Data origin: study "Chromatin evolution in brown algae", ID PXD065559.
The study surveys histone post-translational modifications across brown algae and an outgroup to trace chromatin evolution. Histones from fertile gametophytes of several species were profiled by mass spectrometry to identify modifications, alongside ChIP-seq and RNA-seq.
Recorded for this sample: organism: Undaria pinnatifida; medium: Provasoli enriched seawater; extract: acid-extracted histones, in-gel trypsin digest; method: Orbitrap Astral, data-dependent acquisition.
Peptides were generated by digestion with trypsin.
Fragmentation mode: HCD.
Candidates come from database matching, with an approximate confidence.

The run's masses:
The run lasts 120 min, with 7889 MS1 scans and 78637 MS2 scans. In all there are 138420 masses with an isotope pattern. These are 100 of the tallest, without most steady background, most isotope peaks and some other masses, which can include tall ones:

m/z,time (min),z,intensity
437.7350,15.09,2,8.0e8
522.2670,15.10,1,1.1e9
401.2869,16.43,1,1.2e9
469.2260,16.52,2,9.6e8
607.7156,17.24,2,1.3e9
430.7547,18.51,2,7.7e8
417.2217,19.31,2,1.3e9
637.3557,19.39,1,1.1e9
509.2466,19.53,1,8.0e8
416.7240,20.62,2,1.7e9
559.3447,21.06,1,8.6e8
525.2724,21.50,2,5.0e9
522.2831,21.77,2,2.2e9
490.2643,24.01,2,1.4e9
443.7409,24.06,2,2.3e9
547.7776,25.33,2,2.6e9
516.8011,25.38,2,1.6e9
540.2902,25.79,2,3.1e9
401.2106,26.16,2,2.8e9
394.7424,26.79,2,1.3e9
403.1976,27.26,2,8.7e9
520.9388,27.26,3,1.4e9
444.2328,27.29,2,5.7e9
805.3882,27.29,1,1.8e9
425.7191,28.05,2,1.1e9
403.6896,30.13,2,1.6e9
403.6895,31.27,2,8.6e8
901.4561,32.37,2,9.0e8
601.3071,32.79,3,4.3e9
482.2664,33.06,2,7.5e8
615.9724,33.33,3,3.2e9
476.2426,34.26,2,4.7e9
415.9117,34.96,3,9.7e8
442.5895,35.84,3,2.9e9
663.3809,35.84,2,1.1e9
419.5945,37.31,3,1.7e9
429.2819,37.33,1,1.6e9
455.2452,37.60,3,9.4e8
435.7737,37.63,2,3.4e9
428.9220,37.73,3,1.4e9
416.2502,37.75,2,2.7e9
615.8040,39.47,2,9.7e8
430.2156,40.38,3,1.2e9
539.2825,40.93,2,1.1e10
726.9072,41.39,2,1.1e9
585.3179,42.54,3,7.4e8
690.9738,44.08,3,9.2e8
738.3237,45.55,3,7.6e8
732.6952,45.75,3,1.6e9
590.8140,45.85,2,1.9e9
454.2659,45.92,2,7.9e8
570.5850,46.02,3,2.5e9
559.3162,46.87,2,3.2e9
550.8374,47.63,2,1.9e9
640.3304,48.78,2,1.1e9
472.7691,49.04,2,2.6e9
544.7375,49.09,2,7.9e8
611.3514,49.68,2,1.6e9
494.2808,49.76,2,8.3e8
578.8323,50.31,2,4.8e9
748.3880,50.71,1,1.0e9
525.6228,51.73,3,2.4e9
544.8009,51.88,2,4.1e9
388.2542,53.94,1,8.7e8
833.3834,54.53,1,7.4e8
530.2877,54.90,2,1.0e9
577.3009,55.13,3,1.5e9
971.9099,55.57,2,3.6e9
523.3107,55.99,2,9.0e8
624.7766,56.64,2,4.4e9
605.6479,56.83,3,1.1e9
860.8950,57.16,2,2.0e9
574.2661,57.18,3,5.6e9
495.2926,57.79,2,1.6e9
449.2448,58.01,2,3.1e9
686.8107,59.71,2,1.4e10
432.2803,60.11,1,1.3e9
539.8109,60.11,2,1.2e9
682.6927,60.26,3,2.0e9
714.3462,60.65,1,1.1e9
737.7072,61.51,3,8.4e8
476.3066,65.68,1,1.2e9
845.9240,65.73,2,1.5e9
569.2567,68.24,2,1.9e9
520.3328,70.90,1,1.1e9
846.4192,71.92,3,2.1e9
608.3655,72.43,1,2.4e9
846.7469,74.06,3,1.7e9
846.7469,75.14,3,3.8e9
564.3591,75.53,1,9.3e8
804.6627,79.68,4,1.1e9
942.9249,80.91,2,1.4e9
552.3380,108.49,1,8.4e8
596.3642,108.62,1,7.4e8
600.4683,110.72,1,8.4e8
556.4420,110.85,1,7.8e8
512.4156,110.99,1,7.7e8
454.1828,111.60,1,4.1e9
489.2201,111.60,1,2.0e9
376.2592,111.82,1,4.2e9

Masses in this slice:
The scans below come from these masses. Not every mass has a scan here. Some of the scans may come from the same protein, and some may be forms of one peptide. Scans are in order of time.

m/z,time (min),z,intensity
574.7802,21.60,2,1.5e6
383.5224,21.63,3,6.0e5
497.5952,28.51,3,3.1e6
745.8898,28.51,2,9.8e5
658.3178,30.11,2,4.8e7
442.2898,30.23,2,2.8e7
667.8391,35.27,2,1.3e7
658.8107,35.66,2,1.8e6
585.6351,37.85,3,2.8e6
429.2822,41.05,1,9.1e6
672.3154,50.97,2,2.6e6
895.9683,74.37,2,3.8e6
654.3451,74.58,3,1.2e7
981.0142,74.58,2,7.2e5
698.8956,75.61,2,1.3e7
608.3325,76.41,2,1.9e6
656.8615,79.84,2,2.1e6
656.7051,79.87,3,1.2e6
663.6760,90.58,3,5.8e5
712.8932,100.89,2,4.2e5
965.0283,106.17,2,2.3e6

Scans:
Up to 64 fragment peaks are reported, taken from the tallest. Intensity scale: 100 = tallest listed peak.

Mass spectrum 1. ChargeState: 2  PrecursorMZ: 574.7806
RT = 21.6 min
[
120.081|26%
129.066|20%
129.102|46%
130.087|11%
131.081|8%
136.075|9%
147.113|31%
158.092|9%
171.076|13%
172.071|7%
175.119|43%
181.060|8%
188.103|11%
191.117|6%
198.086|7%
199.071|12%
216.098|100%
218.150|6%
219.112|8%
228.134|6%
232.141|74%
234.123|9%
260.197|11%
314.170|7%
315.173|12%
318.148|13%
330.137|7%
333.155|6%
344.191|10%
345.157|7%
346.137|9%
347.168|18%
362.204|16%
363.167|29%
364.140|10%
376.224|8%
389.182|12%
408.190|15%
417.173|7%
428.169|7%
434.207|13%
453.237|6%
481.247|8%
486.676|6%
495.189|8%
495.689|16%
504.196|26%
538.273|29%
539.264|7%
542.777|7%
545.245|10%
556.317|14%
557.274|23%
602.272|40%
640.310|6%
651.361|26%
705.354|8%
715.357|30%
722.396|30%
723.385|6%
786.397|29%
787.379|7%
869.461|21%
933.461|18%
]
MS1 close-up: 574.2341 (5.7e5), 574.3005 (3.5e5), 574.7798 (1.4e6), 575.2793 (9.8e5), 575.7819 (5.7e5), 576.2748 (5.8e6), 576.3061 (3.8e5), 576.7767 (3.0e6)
Matched peaks:
147.113: y1
408.190: y3
545.245: y4
602.272: y5
715.357: y6
786.397: y7
933.461: y8
216.098: b2
363.167: b3
434.207: b4
129.102: y1-H2O
130.087: y1-NH3
344.191: y3-CH4SO
538.273: y5-CH4SO
651.361: y6-CH4SO
722.396: y7-CH4SO
869.461: y8-CH4SO
198.086: b2-H2O
199.071: b2-NH3
345.157: b3-H2O
346.137: b3-NH3
417.173: b4-NH3
188.103: a2
542.777: precursor-CH4SO²⁺
333.155: int. NFA
120.081: F immonium
Peptide: TNFAIGHNM(+15.99)K
Confidence: almost certain
Lower-ranked matches: none

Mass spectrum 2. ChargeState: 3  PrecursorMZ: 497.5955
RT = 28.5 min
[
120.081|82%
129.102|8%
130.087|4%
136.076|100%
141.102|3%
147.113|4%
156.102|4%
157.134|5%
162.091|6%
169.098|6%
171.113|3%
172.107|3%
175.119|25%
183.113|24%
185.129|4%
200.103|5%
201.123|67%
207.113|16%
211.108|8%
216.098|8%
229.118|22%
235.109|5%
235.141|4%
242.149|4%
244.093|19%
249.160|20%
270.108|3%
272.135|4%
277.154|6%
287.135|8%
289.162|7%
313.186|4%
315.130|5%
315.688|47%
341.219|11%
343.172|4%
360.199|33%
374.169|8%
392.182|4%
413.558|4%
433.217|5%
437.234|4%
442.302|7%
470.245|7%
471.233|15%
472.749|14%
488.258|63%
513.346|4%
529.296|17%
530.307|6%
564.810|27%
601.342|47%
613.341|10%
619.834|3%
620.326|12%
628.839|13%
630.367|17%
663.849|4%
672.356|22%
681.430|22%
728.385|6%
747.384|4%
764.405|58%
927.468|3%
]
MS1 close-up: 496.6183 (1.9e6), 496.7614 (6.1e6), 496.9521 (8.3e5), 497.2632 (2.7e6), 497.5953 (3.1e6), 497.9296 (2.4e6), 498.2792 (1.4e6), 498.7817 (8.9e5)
Matched peaks:
175.119: y1
630.367: y5
315.688: y5²⁺
437.234: y7²⁺
472.749: y8²⁺
529.296: y9²⁺
564.810: y10²⁺
628.839: y11²⁺
672.356: y12²⁺
235.109: b2
613.341: y5-NH3
927.468: y8-NH3
619.834: y11-H2O²⁺
620.326: y11-NH3²⁺
207.113: a2
287.135: int. SQA
313.186: int. QAL
315.130: int. AQD
120.081: F immonium
Peptide: FSQALAQDPTTRR
Confidence: almost certain
Lower-ranked matches: none

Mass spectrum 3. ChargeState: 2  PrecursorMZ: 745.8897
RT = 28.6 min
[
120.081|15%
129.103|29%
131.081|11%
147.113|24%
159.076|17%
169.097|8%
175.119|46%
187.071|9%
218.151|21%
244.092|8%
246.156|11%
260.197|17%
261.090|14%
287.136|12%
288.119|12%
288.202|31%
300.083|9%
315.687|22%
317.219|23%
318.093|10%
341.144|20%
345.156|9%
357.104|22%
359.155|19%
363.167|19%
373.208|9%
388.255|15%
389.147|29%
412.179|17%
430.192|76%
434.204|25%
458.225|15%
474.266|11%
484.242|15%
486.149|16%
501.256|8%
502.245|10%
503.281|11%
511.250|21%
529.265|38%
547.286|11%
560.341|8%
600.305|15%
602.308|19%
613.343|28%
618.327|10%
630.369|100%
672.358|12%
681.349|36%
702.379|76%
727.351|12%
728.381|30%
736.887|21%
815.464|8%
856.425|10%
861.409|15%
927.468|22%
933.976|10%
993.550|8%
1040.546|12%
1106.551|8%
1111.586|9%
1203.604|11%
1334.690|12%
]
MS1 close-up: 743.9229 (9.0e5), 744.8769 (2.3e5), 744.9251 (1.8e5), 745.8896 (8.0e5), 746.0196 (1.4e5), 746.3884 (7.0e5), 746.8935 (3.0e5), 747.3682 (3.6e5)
Same neutral mass as scan 2, at another charge and at about the same time. Shared peaks include that scan's y1, y5 and y12²⁺.
Matched peaks:
175.119: y1
630.369: y5
373.208: y6²⁺
672.358: y12²⁺
363.167: b3
434.204: b4
547.286: b5
618.327: b6
861.409: b8
613.343: y5-NH3
856.425: y7-NH3
927.468: y8-NH3
1040.546: y9-NH3
1111.586: y10-NH3
345.156: b3-H2O
600.305: b6-H2O
728.381: b7-H2O
736.887: precursor-H2O²⁺
287.136: int. SQA
341.144: int. QDP
120.081: F immonium
Peptide: FSQALAQDPTTRR
Confidence: almost certain
Lower-ranked matches: none

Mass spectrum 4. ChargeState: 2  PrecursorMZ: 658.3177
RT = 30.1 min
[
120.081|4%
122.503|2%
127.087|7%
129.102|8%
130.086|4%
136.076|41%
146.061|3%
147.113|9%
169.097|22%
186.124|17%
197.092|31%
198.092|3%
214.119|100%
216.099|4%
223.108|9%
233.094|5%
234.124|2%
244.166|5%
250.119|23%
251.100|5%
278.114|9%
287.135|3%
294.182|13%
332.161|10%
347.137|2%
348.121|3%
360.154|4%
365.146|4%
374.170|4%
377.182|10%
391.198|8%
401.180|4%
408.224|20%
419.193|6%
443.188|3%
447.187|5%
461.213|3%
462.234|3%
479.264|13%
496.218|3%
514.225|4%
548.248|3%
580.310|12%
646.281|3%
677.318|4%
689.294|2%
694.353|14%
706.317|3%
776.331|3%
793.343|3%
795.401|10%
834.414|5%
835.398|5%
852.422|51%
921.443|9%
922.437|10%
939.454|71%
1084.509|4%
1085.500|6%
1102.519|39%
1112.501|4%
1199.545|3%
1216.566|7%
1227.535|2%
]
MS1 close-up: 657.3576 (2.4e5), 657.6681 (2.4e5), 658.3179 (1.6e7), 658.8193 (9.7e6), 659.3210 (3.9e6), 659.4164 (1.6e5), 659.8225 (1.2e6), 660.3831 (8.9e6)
Matched peaks:
147.113: y1
294.182: y2
408.224: y3
479.264: y4
580.310: y5
694.353: y6
795.401: y7
852.422: y8
939.454: y9
1102.519: y10
1216.566: y11
214.119: b2
377.182: b3
129.102: y1-H2O
130.086: y1-NH3
391.198: y3-NH3
462.234: y4-NH3
834.414: y8-H2O
835.398: y8-NH3
921.443: y9-H2O
922.437: y9-NH3
1084.509: y10-H2O
1085.500: y10-NH3
1199.545: y11-NH3
197.092: b2-NH3
360.154: b3-NH3
447.187: b4-NH3
186.124: a2
216.099: int. TN
250.119: int. NY-CO
278.114: int. NY
287.135: int. NTA
347.137: int. NYS-H2O
365.146: int. NYS
374.170: int. GTNT
401.180: int. NTAN
120.081: F immonium
136.076: Y immonium
Peptide: VNYSGTNTANFK
Confidence: almost certain
Lower-ranked matches: none

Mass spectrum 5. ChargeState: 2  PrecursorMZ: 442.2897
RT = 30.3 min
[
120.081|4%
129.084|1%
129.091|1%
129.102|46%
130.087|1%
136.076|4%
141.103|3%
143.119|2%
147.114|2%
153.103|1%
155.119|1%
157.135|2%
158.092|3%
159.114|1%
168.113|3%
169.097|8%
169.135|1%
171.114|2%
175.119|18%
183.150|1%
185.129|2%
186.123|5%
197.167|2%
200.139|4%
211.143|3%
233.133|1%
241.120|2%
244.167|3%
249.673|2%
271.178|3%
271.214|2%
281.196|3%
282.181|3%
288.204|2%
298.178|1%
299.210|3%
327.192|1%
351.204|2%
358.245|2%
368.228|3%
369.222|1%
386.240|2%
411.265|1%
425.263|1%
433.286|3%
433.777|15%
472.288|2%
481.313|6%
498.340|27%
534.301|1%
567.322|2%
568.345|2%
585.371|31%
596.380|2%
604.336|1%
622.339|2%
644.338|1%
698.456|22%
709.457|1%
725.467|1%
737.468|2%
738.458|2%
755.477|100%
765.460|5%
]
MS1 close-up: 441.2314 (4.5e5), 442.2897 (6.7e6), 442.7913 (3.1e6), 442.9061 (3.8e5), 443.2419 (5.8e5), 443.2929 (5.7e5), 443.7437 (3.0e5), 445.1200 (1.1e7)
Matched peaks:
175.119: y1
288.204: y2
498.340: y4
249.673: y4²⁺
585.371: y5
698.456: y6
755.477: y7
186.123: b2
299.210: b3
386.240: b4
596.380: b6
709.457: b7
158.092: y1-NH3
271.178: y2-NH3
481.313: y4-NH3
568.345: y5-NH3
737.468: y7-H2O
738.458: y7-NH3
168.113: b2-H2O
169.097: b2-NH3
281.196: b3-H2O
282.181: b3-NH3
368.228: b4-H2O
271.214: a3
358.245: a4
433.286: precursor-H2O²⁺
433.777: precursor-NH3²⁺
143.119: int. GL-CO
171.114: int. GL
183.150: int. PL-CO
211.143: int. PL
298.178: int. LSP
Peptide: KGLSPLLR
Confidence: almost certain
Lower-ranked matches: none

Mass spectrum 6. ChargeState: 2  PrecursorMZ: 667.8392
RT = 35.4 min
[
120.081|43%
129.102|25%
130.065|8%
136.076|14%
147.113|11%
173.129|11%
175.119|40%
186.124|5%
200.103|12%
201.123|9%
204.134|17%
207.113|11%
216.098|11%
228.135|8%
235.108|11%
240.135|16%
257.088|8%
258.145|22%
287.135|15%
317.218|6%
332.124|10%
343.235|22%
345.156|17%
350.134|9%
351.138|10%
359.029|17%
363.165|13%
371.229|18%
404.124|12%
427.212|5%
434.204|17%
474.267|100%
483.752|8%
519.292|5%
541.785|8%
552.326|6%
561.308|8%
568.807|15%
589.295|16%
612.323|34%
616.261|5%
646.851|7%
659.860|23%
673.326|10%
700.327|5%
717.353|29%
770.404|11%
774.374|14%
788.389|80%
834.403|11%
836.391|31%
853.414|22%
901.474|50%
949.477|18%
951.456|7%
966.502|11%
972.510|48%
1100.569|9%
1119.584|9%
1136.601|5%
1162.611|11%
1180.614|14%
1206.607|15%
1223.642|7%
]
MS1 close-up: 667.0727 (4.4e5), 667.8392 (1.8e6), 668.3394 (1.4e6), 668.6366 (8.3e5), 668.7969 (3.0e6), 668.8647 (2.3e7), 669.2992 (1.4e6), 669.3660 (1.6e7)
Compared with scan 2, the neutral mass is about 156.10 Da lighter. Recurring here: scan 2's b2 and y1. Shifted by that mass: that scan's y5 to 474.267 (y4 here).
Matched peaks:
175.119: y1
474.267: y4
589.295: y5
717.353: y6
788.389: y7
901.474: y8
972.510: y9
1100.569: y10
235.108: b2
363.165: b3
434.204: b4
700.327: y6-NH3
541.785: y10-H2O²⁺
345.156: b3-H2O
207.113: a2
200.103: int. QA
216.098: int. SQ
287.135: int. SQA
120.081: F immonium
Peptide: FSQALAQDPTTR
Confidence: almost certain
Lower-ranked matches: none

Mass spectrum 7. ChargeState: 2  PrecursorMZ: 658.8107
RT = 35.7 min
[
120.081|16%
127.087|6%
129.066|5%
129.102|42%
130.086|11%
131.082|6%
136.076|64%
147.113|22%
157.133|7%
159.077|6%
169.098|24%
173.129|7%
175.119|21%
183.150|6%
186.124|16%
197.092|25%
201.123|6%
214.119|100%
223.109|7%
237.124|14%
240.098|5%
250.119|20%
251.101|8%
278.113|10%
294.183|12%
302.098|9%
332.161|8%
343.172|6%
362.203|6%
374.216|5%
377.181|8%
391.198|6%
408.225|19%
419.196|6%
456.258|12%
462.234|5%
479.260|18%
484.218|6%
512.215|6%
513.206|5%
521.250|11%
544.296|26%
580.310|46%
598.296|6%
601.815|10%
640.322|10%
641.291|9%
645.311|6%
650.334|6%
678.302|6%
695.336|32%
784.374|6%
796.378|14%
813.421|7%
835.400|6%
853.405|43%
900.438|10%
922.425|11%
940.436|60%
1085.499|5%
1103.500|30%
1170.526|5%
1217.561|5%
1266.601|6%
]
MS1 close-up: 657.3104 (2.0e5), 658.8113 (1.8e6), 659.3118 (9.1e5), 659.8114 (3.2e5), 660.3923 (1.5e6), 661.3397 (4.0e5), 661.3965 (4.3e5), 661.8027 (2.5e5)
Against scan 4, this peptide measures about 0.99 Da heavier. Recurring here: scan 4's b2, b3, y1, y2, y3, y4 and y5. Moved by the same mass: scan 4's y6 to 695.336, y7 to 796.378, y8 to 853.405, y9 to 940.436, y10 to 1103.500.
Matched peaks:
147.113: y1
294.183: y2
408.225: y3
479.260: y4
580.310: y5
695.336: y6
796.378: y7
853.405: y8
940.436: y9
1103.500: y10
1217.561: y11
214.119: b2
377.181: b3
129.102: y1-H2O
130.086: y1-NH3
391.198: y3-NH3
462.234: y4-NH3
678.302: y6-NH3
835.400: y8-H2O
922.425: y9-H2O
1085.499: y10-H2O
197.092: b2-NH3
186.124: a2
131.082: int. GT-CO
159.077: int. GT
223.109: int. YS-CO
250.119: int. NY-CO
251.101: int. YS
278.113: int. NY
120.081: F immonium
136.076: Y immonium
Peptide: VNYSGTN(+0.98)TANFK
Confidence: almost certain
Lower-ranked matches: none

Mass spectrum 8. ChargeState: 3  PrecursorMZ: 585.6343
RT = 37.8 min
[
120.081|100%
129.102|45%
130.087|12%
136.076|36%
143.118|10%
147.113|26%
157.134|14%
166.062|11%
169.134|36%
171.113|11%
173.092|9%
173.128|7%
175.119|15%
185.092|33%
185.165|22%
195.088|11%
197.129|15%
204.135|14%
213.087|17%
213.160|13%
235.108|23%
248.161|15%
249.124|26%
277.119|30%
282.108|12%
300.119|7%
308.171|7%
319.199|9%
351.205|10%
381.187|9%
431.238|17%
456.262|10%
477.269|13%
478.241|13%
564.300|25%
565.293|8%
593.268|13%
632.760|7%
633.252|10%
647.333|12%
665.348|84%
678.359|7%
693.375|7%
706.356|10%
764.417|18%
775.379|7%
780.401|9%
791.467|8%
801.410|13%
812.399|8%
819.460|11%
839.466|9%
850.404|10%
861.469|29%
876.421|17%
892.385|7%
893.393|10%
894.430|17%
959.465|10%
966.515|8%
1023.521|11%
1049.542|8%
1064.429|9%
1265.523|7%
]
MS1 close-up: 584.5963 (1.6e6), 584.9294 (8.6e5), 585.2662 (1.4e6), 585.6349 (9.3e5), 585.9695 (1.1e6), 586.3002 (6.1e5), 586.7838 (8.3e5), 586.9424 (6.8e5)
Matched peaks:
147.113: y1
248.161: y2
319.199: y3
477.269: y5
564.300: y6
665.348: y7
764.417: y8
861.469: y9
431.238: y9²⁺
1049.542: y11
213.087: b2
300.119: b3
593.268: b6
706.356: b7
894.430: b9
129.102: y1-H2O
130.087: y1-NH3
647.333: y7-H2O
282.108: b3-H2O
775.379: b8-H2O
876.421: b9-H2O
185.092: a2
678.359: a7
308.171: int. GHL
381.187: int. SVGH
478.241: int. PSVGH
Peptide: DPSVGHLSTPVTSSAATK
Confidence: almost certain
Lower-ranked matches: none

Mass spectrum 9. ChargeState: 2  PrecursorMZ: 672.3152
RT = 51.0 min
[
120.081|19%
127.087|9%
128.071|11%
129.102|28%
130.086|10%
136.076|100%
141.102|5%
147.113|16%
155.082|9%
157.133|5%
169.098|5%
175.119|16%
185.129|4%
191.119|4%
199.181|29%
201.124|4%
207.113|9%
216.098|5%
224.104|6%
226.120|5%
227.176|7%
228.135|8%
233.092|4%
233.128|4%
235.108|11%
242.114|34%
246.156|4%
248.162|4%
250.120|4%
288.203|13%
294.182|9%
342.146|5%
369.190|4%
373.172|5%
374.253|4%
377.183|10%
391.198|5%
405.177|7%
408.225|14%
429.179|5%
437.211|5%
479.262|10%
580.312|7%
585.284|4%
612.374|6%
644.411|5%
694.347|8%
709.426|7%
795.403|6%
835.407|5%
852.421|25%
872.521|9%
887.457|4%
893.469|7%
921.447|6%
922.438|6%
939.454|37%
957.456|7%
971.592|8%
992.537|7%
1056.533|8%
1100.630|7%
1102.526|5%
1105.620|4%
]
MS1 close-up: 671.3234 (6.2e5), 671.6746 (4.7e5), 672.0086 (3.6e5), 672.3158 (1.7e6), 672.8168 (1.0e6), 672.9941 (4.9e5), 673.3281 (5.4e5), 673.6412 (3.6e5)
Compared with scan 4, the neutral mass is about 28.00 Da heavier. The peaks in common include scan 4's y3, y4, y5, y6, y7, y8, y9 and y10. Shifted by that mass: that scan's b2 to 242.114, b3 to 405.177.
Matched peaks:
147.113: y1
294.182: y2
408.225: y3
479.262: y4
580.312: y5
694.347: y6
795.403: y7
852.421: y8
939.454: y9
1102.526: y10
128.071: b1
242.114: b2
405.177: b3
129.102: y1-H2O
130.086: y1-NH3
391.198: y3-NH3
921.447: y9-H2O
224.104: b2-H2O
377.183: a3
216.098: int. TN
120.081: F immonium
136.076: Y immonium
Peptide: (+27.99)-VNYSGTNTANFK
Confidence: highly likely
Lower-ranked matches: none

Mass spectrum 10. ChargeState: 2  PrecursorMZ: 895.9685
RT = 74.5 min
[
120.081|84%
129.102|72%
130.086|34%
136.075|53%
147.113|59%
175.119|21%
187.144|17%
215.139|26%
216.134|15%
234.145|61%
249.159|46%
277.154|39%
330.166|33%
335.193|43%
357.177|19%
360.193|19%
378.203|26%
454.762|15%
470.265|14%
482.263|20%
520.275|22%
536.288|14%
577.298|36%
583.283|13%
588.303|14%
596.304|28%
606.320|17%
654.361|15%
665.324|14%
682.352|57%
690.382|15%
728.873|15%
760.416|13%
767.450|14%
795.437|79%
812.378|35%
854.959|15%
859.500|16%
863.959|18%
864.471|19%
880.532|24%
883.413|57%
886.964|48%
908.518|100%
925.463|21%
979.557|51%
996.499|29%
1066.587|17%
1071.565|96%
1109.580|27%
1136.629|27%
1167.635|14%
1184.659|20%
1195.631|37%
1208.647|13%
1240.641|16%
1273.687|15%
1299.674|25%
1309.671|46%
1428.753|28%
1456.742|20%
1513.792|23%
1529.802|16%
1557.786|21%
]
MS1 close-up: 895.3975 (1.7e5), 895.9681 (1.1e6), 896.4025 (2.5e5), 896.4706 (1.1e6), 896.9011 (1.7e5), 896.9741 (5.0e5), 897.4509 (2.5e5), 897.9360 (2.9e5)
Matched peaks:
147.113: y1
520.275: y4
577.298: y5
690.382: y6
1136.629: y10
1273.687: y11
129.102: y1-H2O
130.086: y1-NH3
215.139: a2
863.959: precursor-CH4SO²⁺
120.081: F immonium
136.075: Y immonium
Peptide: EIGM(+15.99)AHGYLLLGPFEK
Confidence: more likely than not
Lower-ranked matches: none

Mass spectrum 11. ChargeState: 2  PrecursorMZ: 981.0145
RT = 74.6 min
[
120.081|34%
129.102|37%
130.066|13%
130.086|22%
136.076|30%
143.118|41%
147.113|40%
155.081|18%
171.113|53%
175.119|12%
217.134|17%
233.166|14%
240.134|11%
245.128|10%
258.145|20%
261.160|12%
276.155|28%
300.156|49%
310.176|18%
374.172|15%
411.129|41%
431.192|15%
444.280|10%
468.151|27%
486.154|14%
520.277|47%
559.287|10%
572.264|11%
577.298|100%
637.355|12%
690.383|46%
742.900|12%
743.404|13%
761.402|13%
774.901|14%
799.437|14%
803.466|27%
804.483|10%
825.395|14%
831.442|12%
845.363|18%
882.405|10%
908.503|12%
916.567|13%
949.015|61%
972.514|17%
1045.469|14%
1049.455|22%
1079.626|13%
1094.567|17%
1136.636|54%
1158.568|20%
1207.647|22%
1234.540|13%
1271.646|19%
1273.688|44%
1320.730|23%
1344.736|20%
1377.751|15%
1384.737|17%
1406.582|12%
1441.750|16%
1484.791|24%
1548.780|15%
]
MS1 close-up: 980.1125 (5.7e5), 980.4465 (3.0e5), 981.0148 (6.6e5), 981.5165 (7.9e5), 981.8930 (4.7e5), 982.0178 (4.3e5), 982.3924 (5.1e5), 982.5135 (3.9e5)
Matched peaks:
147.113: y1
276.155: y2
520.277: y4
577.298: y5
690.383: y6
803.466: y7
1079.626: y9
1136.636: y10
1273.688: y11
637.355: y11²⁺
1344.736: y12
1548.780: y14
774.901: y14²⁺
831.442: y15²⁺
171.113: b2
300.156: b3
825.395: b8
882.405: b9
1045.469: b10
1158.568: b11
1271.646: b12
1384.737: b13
1441.750: b14
129.102: y1-H2O
130.086: y1-NH3
258.145: y2-H2O
559.287: y5-H2O
1484.791: y14-CH4SO
742.900: y14-CH4SO²⁺
799.437: y15-CH4SO²⁺
1094.567: b11-CH4SO
1207.647: b12-CH4SO
1320.730: b13-CH4SO
1377.751: b14-CH4SO
143.118: a2
949.015: precursor-CH4SO²⁺
972.514: precursor-NH3²⁺
155.081: int. GP
217.134: int. PF-CO
245.128: int. PF
374.172: int. PFE
431.192: int. GPFE
120.081: F immonium
136.076: Y immonium
743.404: y14-CH4SO²⁺ iso1
Peptide: GLEIGM(+15.99)AHGYLLLGPFEK
Confidence: almost certain
Lower-ranked matches: none

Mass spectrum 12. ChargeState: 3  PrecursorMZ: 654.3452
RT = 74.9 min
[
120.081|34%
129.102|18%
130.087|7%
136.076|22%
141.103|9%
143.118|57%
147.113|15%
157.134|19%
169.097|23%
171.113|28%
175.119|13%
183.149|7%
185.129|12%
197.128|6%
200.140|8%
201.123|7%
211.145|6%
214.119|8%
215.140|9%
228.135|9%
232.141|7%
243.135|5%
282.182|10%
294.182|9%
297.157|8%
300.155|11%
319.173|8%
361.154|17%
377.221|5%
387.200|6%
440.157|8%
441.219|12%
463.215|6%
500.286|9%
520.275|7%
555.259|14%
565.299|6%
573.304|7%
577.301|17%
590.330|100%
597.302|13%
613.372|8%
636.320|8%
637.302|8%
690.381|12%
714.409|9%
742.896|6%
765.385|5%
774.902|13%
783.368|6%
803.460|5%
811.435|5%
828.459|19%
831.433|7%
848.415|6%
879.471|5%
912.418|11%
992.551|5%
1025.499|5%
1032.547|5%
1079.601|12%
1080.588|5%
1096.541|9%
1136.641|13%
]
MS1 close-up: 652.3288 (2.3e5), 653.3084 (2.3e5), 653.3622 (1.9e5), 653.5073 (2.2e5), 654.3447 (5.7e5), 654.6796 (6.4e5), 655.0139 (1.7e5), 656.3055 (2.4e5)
The same neutral mass as scan 11, at another charge and at about the same time. Shared peaks include that scan's y1, y4, y5, y6, y7, y10, y14²⁺ and y15²⁺.
Matched peaks:
147.113: y1
520.275: y4
577.301: y5
690.381: y6
803.460: y7
1079.601: y9
1136.641: y10
774.902: y14²⁺
831.433: y15²⁺
171.113: b2
300.155: b3
636.320: b12²⁺
129.102: y1-H2O
130.087: y1-NH3
742.896: y14-CH4SO²⁺
143.118: a2
120.081: F immonium
136.076: Y immonium
Peptide: GLEIGM(+15.99)AHGYLLLGPFEK
Confidence: almost certain
Lower-ranked matches: none

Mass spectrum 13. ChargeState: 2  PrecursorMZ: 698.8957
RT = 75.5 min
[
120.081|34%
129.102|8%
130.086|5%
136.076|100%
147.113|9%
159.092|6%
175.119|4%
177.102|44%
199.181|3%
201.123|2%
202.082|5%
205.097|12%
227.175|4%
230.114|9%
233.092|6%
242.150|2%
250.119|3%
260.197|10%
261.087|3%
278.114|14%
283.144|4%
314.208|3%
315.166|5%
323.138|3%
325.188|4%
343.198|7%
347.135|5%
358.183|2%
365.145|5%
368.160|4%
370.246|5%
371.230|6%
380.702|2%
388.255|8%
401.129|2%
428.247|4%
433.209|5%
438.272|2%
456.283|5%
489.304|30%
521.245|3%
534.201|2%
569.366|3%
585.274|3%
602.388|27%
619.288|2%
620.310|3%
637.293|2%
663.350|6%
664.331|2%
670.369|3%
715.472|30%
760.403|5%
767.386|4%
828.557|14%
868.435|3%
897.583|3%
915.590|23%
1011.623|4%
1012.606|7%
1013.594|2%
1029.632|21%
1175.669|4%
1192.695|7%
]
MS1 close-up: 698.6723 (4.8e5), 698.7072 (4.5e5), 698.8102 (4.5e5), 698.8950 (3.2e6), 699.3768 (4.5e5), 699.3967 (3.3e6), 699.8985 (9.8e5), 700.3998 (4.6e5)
Matched peaks:
147.113: y1
260.197: y2
388.255: y3
489.304: y4
602.388: y5
715.472: y6
828.557: y7
915.590: y8
1029.632: y9
1192.695: y10
205.097: b2
368.160: b3
129.102: y1-H2O
130.086: y1-NH3
370.246: y3-H2O
371.230: y3-NH3
897.583: y8-H2O
1011.623: y9-H2O
1012.606: y9-NH3
1175.669: y10-NH3
177.102: a2
199.181: int. LL-CO
201.123: int. SL
202.082: int. NS
227.175: int. LL
230.114: int. TQ
242.150: int. QL
250.119: int. YN-CO
278.114: int. YN
314.208: int. SLL
315.166: int. NSL
325.188: int. LTQ-H2O
343.198: int. LTQ
347.135: int. YNS-H2O
365.145: int. YNS
456.283: int. LLTQ
120.081: F immonium
136.076: Y immonium
Peptide: GFYNSLLLTQLK
Confidence: almost certain
Lower-ranked matches: none

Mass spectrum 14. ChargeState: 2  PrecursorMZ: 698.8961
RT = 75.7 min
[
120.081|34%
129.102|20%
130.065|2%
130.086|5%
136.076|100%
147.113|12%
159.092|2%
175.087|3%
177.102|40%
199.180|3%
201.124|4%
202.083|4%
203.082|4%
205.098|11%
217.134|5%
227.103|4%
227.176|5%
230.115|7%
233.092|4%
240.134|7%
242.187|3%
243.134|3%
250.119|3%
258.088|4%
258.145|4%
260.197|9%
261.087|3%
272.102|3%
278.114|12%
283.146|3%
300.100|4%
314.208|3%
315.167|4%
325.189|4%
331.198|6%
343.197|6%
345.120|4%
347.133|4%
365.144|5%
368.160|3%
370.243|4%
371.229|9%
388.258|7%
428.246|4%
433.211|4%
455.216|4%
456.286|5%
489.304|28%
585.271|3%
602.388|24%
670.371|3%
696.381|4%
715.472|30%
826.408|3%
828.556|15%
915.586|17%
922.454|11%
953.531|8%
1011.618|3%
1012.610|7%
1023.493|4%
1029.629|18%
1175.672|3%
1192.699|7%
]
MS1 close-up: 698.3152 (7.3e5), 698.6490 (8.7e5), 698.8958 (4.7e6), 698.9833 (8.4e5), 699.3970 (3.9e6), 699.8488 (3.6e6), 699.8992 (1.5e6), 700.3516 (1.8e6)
The same precursor as scan 13 and at about the same time. Shared peaks include that scan's y3, y4, y5, y6, y7, y8, y9 and y10.
Matched peaks:
147.113: y1
260.197: y2
388.258: y3
489.304: y4
602.388: y5
715.472: y6
828.556: y7
915.586: y8
1029.629: y9
1192.699: y10
205.098: b2
368.160: b3
129.102: y1-H2O
130.086: y1-NH3
242.187: y2-H2O
370.243: y3-H2O
371.229: y3-NH3
1011.618: y9-H2O
1012.610: y9-NH3
1175.672: y10-NH3
177.102: a2
199.180: int. LL-CO
201.124: int. SL
202.083: int. NS
227.176: int. LL
230.115: int. TQ
250.119: int. YN-CO
278.114: int. YN
314.208: int. SLL
315.167: int. NSL
325.189: int. LTQ-H2O
343.197: int. LTQ
347.133: int. YNS-H2O
365.144: int. YNS
120.081: F immonium
136.076: Y immonium
Peptide: GFYNSLLLTQLK
Confidence: almost certain
Lower-ranked matches: none

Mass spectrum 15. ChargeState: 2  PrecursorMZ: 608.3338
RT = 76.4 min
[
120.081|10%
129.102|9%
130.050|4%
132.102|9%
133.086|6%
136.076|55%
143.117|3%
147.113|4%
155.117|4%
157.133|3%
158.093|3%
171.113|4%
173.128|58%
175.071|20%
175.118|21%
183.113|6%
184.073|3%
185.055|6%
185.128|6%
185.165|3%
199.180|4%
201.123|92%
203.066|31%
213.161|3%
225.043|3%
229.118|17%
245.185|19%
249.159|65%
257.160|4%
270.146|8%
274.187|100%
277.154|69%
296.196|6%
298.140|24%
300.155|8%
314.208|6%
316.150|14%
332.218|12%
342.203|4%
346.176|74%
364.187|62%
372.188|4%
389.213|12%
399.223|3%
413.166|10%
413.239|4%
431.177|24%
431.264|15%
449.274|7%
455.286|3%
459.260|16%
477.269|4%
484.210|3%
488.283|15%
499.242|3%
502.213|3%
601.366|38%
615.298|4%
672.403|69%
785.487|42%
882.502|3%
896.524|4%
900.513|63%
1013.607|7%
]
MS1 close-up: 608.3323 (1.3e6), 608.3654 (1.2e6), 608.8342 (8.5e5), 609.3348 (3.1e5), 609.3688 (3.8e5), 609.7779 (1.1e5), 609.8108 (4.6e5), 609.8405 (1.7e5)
Matched peaks:
175.118: y1
274.187: y2
389.213: y3
488.283: y4
601.366: y5
672.403: y6
785.487: y7
900.513: y8
1013.607: y9
203.066: b2
316.150: b3
431.177: b4
615.298: b6
158.093: y1-NH3
257.160: y2-NH3
372.188: y3-NH3
882.502: y8-H2O
185.055: b2-H2O
298.140: b3-H2O
413.166: b4-H2O
175.071: a2
157.133: int. LA-CO
173.128: int. SL-CO
183.113: int. SL-H2O
185.128: int. LA
185.165: int. LV-CO
201.123: int. SL
213.161: int. LV
229.118: int. LD
300.155: int. DLA
342.203: int. LDL
399.223: int. ALVD
413.239: int. LDLA
Peptide: DSLDLALVDVR
Confidence: almost certain
Lower-ranked matches: none

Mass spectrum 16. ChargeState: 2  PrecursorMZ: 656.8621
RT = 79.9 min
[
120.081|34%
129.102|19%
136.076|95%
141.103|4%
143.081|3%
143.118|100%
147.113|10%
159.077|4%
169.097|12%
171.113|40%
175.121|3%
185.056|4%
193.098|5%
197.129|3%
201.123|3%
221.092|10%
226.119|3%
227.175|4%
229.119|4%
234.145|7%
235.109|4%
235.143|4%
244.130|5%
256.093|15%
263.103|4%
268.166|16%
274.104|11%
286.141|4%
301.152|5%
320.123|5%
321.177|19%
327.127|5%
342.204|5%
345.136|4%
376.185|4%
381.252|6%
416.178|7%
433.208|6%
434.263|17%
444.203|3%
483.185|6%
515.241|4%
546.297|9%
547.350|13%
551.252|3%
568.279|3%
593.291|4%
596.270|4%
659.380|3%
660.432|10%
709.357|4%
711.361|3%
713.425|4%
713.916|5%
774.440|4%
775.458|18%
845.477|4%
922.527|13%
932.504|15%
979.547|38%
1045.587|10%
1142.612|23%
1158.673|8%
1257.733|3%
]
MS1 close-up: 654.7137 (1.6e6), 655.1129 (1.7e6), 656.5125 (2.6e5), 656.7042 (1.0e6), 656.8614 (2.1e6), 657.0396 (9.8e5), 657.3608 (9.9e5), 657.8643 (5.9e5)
Matched peaks:
147.113: y1
234.145: y2
321.177: y3
434.263: y4
547.350: y5
660.432: y6
775.458: y7
922.527: y8
979.547: y9
1142.612: y10
171.113: b2
129.102: y1-H2O
143.118: a2
193.098: int. YG-CO
201.123: int. LS
221.092: int. YG
227.175: int. LL
229.119: int. DL
235.109: int. FD-CO
263.103: int. FD
320.123: int. GFD
342.204: int. DLL
376.185: int. FDL
433.208: int. GFDL
483.185: int. YGFD
120.081: F immonium
136.076: Y immonium
Peptide: AVYGFDLLLSSK
Confidence: almost certain
Lower-ranked matches: none

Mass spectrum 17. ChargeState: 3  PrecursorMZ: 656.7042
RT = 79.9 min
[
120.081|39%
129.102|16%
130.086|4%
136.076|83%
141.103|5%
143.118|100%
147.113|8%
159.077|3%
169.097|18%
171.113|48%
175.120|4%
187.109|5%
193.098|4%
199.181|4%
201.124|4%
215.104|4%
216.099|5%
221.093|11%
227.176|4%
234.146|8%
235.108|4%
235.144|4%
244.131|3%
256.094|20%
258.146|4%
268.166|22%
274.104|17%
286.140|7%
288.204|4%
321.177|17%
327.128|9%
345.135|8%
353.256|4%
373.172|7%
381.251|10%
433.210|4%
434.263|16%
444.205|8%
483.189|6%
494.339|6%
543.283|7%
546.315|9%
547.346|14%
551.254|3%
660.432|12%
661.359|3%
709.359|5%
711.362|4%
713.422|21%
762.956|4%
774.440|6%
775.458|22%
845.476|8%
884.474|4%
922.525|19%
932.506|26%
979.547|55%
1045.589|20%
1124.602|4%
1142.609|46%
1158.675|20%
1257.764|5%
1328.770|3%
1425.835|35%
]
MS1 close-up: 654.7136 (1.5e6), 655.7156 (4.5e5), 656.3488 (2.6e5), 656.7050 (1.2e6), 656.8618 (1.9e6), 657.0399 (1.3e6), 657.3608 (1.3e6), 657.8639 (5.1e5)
Compared with scan 16, the neutral mass is about 655.38 Da heavier. Recurring here: that scan's y3, y4, y5, y6, y7, y8, y9 and y10.
Matched peaks:
147.113: y1
234.146: y2
321.177: y3
434.263: y4
547.346: y5
660.432: y6
775.458: y7
922.525: y8
979.547: y9
1142.609: y10
129.102: y1-H2O
130.086: y1-NH3
1124.602: y10-H2O
216.099: int. ASG
433.210: int. GFDL
483.189: int. YGFD
120.081: F immonium
136.076: Y immonium
Peptide: IQAASGKAVYGFDLLLSSK
Confidence: highly likely
Lower-ranked matches: none

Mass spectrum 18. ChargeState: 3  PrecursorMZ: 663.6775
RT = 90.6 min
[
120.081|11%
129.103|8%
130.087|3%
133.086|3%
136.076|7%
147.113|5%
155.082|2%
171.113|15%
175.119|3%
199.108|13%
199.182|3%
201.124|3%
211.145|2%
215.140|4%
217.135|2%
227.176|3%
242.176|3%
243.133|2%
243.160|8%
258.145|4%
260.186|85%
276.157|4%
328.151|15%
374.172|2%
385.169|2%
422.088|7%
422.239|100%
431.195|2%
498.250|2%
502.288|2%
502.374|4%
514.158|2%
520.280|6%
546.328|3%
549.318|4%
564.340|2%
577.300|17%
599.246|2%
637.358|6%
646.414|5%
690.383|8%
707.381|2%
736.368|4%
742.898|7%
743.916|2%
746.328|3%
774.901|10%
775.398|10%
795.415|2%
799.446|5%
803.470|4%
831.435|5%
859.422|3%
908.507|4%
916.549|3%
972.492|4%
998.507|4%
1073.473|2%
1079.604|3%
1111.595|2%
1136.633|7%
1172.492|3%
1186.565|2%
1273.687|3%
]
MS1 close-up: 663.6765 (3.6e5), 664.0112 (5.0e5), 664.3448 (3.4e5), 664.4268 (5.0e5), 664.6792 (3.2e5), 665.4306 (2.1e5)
Compared with scan 11, this peptide measures about 28.00 Da heavier. Recurring here: scan 11's y6, y7, y9, y10, y11, y11²⁺, y14²⁺ and y15²⁺. Moved by the same mass: scan 11's b2 to 199.108, b3 to 328.151, b10 to 1073.473, b11 to 1186.565.
Matched peaks:
147.113: y1
276.157: y2
520.280: y4
577.300: y5
690.383: y6
803.470: y7
916.549: y8
1079.604: y9
1136.633: y10
1273.687: y11
637.358: y11²⁺
774.901: y14²⁺
831.435: y15²⁺
199.108: b2
328.151: b3
498.250: b5
1073.473: b10
1186.565: b11
129.103: y1-H2O
130.087: y1-NH3
258.145: y2-H2O
742.898: y14-CH4SO²⁺
799.446: y15-CH4SO²⁺
171.113: a2
374.172: int. PFE
431.195: int. GPFE
120.081: F immonium
136.076: Y immonium
775.398: y14²⁺ iso1
Peptide: (+27.99)-GLEIGM(+15.99)AHGYLLLGPFEK
Confidence: highly likely
Lower-ranked matches: none

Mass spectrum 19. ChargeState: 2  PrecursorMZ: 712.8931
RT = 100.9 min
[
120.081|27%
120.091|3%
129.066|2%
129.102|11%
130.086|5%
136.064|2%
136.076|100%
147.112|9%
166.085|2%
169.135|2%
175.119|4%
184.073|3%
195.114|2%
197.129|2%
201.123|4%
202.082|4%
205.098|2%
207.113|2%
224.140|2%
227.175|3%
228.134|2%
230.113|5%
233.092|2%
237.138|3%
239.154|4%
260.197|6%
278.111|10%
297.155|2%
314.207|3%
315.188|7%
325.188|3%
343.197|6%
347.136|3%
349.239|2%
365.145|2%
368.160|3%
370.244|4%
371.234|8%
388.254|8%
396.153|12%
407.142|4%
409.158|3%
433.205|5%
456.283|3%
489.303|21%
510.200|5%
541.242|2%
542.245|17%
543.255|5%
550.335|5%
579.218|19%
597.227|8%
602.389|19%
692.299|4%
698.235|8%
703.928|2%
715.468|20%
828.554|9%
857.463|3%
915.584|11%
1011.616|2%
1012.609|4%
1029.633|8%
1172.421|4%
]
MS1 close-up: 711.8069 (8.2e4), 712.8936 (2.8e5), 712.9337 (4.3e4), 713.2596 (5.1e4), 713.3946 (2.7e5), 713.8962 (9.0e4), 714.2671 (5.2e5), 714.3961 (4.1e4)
Relative to scan 14, the neutral mass is about 27.99 Da heavier. Shared peaks include scan 14's y2, y3, y4, y5, y6, y7, y8 and y9. Moved by the same mass: scan 14's b2 to 233.092, b3 to 396.153.
Matched peaks:
147.112: y1
260.197: y2
388.254: y3
489.303: y4
602.389: y5
715.468: y6
828.554: y7
915.584: y8
1029.633: y9
233.092: b2
396.153: b3
510.200: b4
597.227: b5
129.102: y1-H2O
130.086: y1-NH3
370.244: y3-H2O
1011.616: y9-H2O
1012.609: y9-NH3
579.218: b5-H2O
692.299: b6-H2O
205.098: a2
368.160: a3
184.073: int. NS-H2O
201.123: int. SL
202.082: int. NS
227.175: int. LL
230.113: int. TQ
278.111: int. YN
314.207: int. SLL
325.188: int. LTQ-H2O
343.197: int. LTQ
347.136: int. YNS-H2O
365.145: int. YNS
456.283: int. LLTQ
120.081: F immonium
136.076: Y immonium
Peptide: (+27.99)-GFYNSLLLTQLK
Confidence: highly likely
Lower-ranked matches: none

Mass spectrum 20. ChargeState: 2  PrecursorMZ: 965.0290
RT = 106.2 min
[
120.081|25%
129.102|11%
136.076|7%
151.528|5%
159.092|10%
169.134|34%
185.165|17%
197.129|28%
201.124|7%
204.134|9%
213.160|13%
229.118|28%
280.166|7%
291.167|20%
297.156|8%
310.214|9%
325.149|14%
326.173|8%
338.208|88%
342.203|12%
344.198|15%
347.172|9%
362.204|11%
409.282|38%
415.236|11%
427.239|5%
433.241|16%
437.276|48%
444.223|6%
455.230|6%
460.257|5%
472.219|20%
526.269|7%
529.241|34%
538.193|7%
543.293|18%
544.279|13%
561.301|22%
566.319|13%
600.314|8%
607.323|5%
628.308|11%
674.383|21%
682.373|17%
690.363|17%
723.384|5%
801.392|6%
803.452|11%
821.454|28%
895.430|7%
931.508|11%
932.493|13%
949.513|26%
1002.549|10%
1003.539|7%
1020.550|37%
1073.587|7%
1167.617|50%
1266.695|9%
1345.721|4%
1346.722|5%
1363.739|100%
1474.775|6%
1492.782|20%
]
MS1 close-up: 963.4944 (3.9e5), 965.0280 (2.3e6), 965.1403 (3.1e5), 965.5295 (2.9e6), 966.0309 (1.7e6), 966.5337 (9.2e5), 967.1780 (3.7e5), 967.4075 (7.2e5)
Matched peaks:
204.134: y2
291.167: y3
362.204: y4
433.241: y5
561.301: y6
674.383: y7
821.454: y8
949.513: y9
1020.550: y10
1167.617: y11
1266.695: y12
1363.739: y13
682.373: y13²⁺
1492.782: y14
338.208: b3
437.276: b4
566.319: b5
129.102: y1-H2O
543.293: y6-H2O
544.279: y6-NH3
931.508: y9-H2O
932.493: y9-NH3
1345.721: y13-H2O
1346.722: y13-NH3
1474.775: y14-H2O
197.129: a2
310.214: a3
409.282: a4
185.165: int. LV-CO
201.124: int. VE-CO
213.160: int. LV
229.118: int. VE
326.173: int. VEP
342.203: int. LVE
344.198: int. PVF
347.172: int. FAQ
415.236: int. PVFA
460.257: int. AQFI
690.363: int. PVFAQF
120.081: F immonium
Peptide: (-17.03)-QILVEPVFAQFIQAASGK
Confidence: almost certain
Lower-ranked matches: none

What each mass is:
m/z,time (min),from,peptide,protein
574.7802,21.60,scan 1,TNFAIGHNM(+15.99)K,psaB
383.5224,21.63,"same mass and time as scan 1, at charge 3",TNFAIGHNM(+15.99)K,psaB
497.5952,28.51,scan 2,FSQALAQDPTTRR,psaB
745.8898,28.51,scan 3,FSQALAQDPTTRR,psaB
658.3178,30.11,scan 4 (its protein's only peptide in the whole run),VNYSGTNTANFK,psaE (rests on one peptide)
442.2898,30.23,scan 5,KGLSPLLR,psaL
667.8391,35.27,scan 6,FSQALAQDPTTR,psaB
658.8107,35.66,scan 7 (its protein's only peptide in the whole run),VNYSGTN(+0.98)TANFK,psaE (rests on one peptide)
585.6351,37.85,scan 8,DPSVGHLSTPVTSSAATK,psaL
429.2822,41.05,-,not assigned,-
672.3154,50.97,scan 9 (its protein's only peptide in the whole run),(+27.99)-VNYSGTNTANFK,psaE (rests on one peptide)
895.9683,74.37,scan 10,EIGM(+15.99)AHGYLLLGPFEK (uncertain),"psaL, if the peptide is right"
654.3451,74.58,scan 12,GLEIGM(+15.99)AHGYLLLGPFEK,psaL
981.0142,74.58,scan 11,GLEIGM(+15.99)AHGYLLLGPFEK,psaL
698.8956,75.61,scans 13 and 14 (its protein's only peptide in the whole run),GFYNSLLLTQLK,rbcL (rests on one peptide)
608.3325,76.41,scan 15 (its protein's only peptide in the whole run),DSLDLALVDVR,PSY (rests on one peptide)
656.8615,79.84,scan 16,AVYGFDLLLSSK,psaB
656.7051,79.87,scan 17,IQAASGKAVYGFDLLLSSK,psaB
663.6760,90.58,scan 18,(+27.99)-GLEIGM(+15.99)AHGYLLLGPFEK,psaL
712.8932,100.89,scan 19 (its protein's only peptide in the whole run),(+27.99)-GFYNSLLLTQLK,rbcL (rests on one peptide)
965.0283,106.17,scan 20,(-17.03)-QILVEPVFAQFIQAASGK,psaB

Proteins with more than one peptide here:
- Scans 1, 2, 3, 6, 16, 17 and 20: 6 peptides of Photosystem I P700 chlorophyll a apoprotein A2 (psaB, A0A6B7IIK9, Scytosiphon promiscuus). These scans cover residues 8-20, 293-302 and 452-481 of its 734 residues.
- Scans 5, 8, 11, 12 and 18: 3 peptides of Photosystem I reaction center subunit XI (psaL, A0A6B7II19, Scytosiphon promiscuus). These scans cover residues 11-28 and 39-64 of its 146 residues. Scan 10 may belong here too.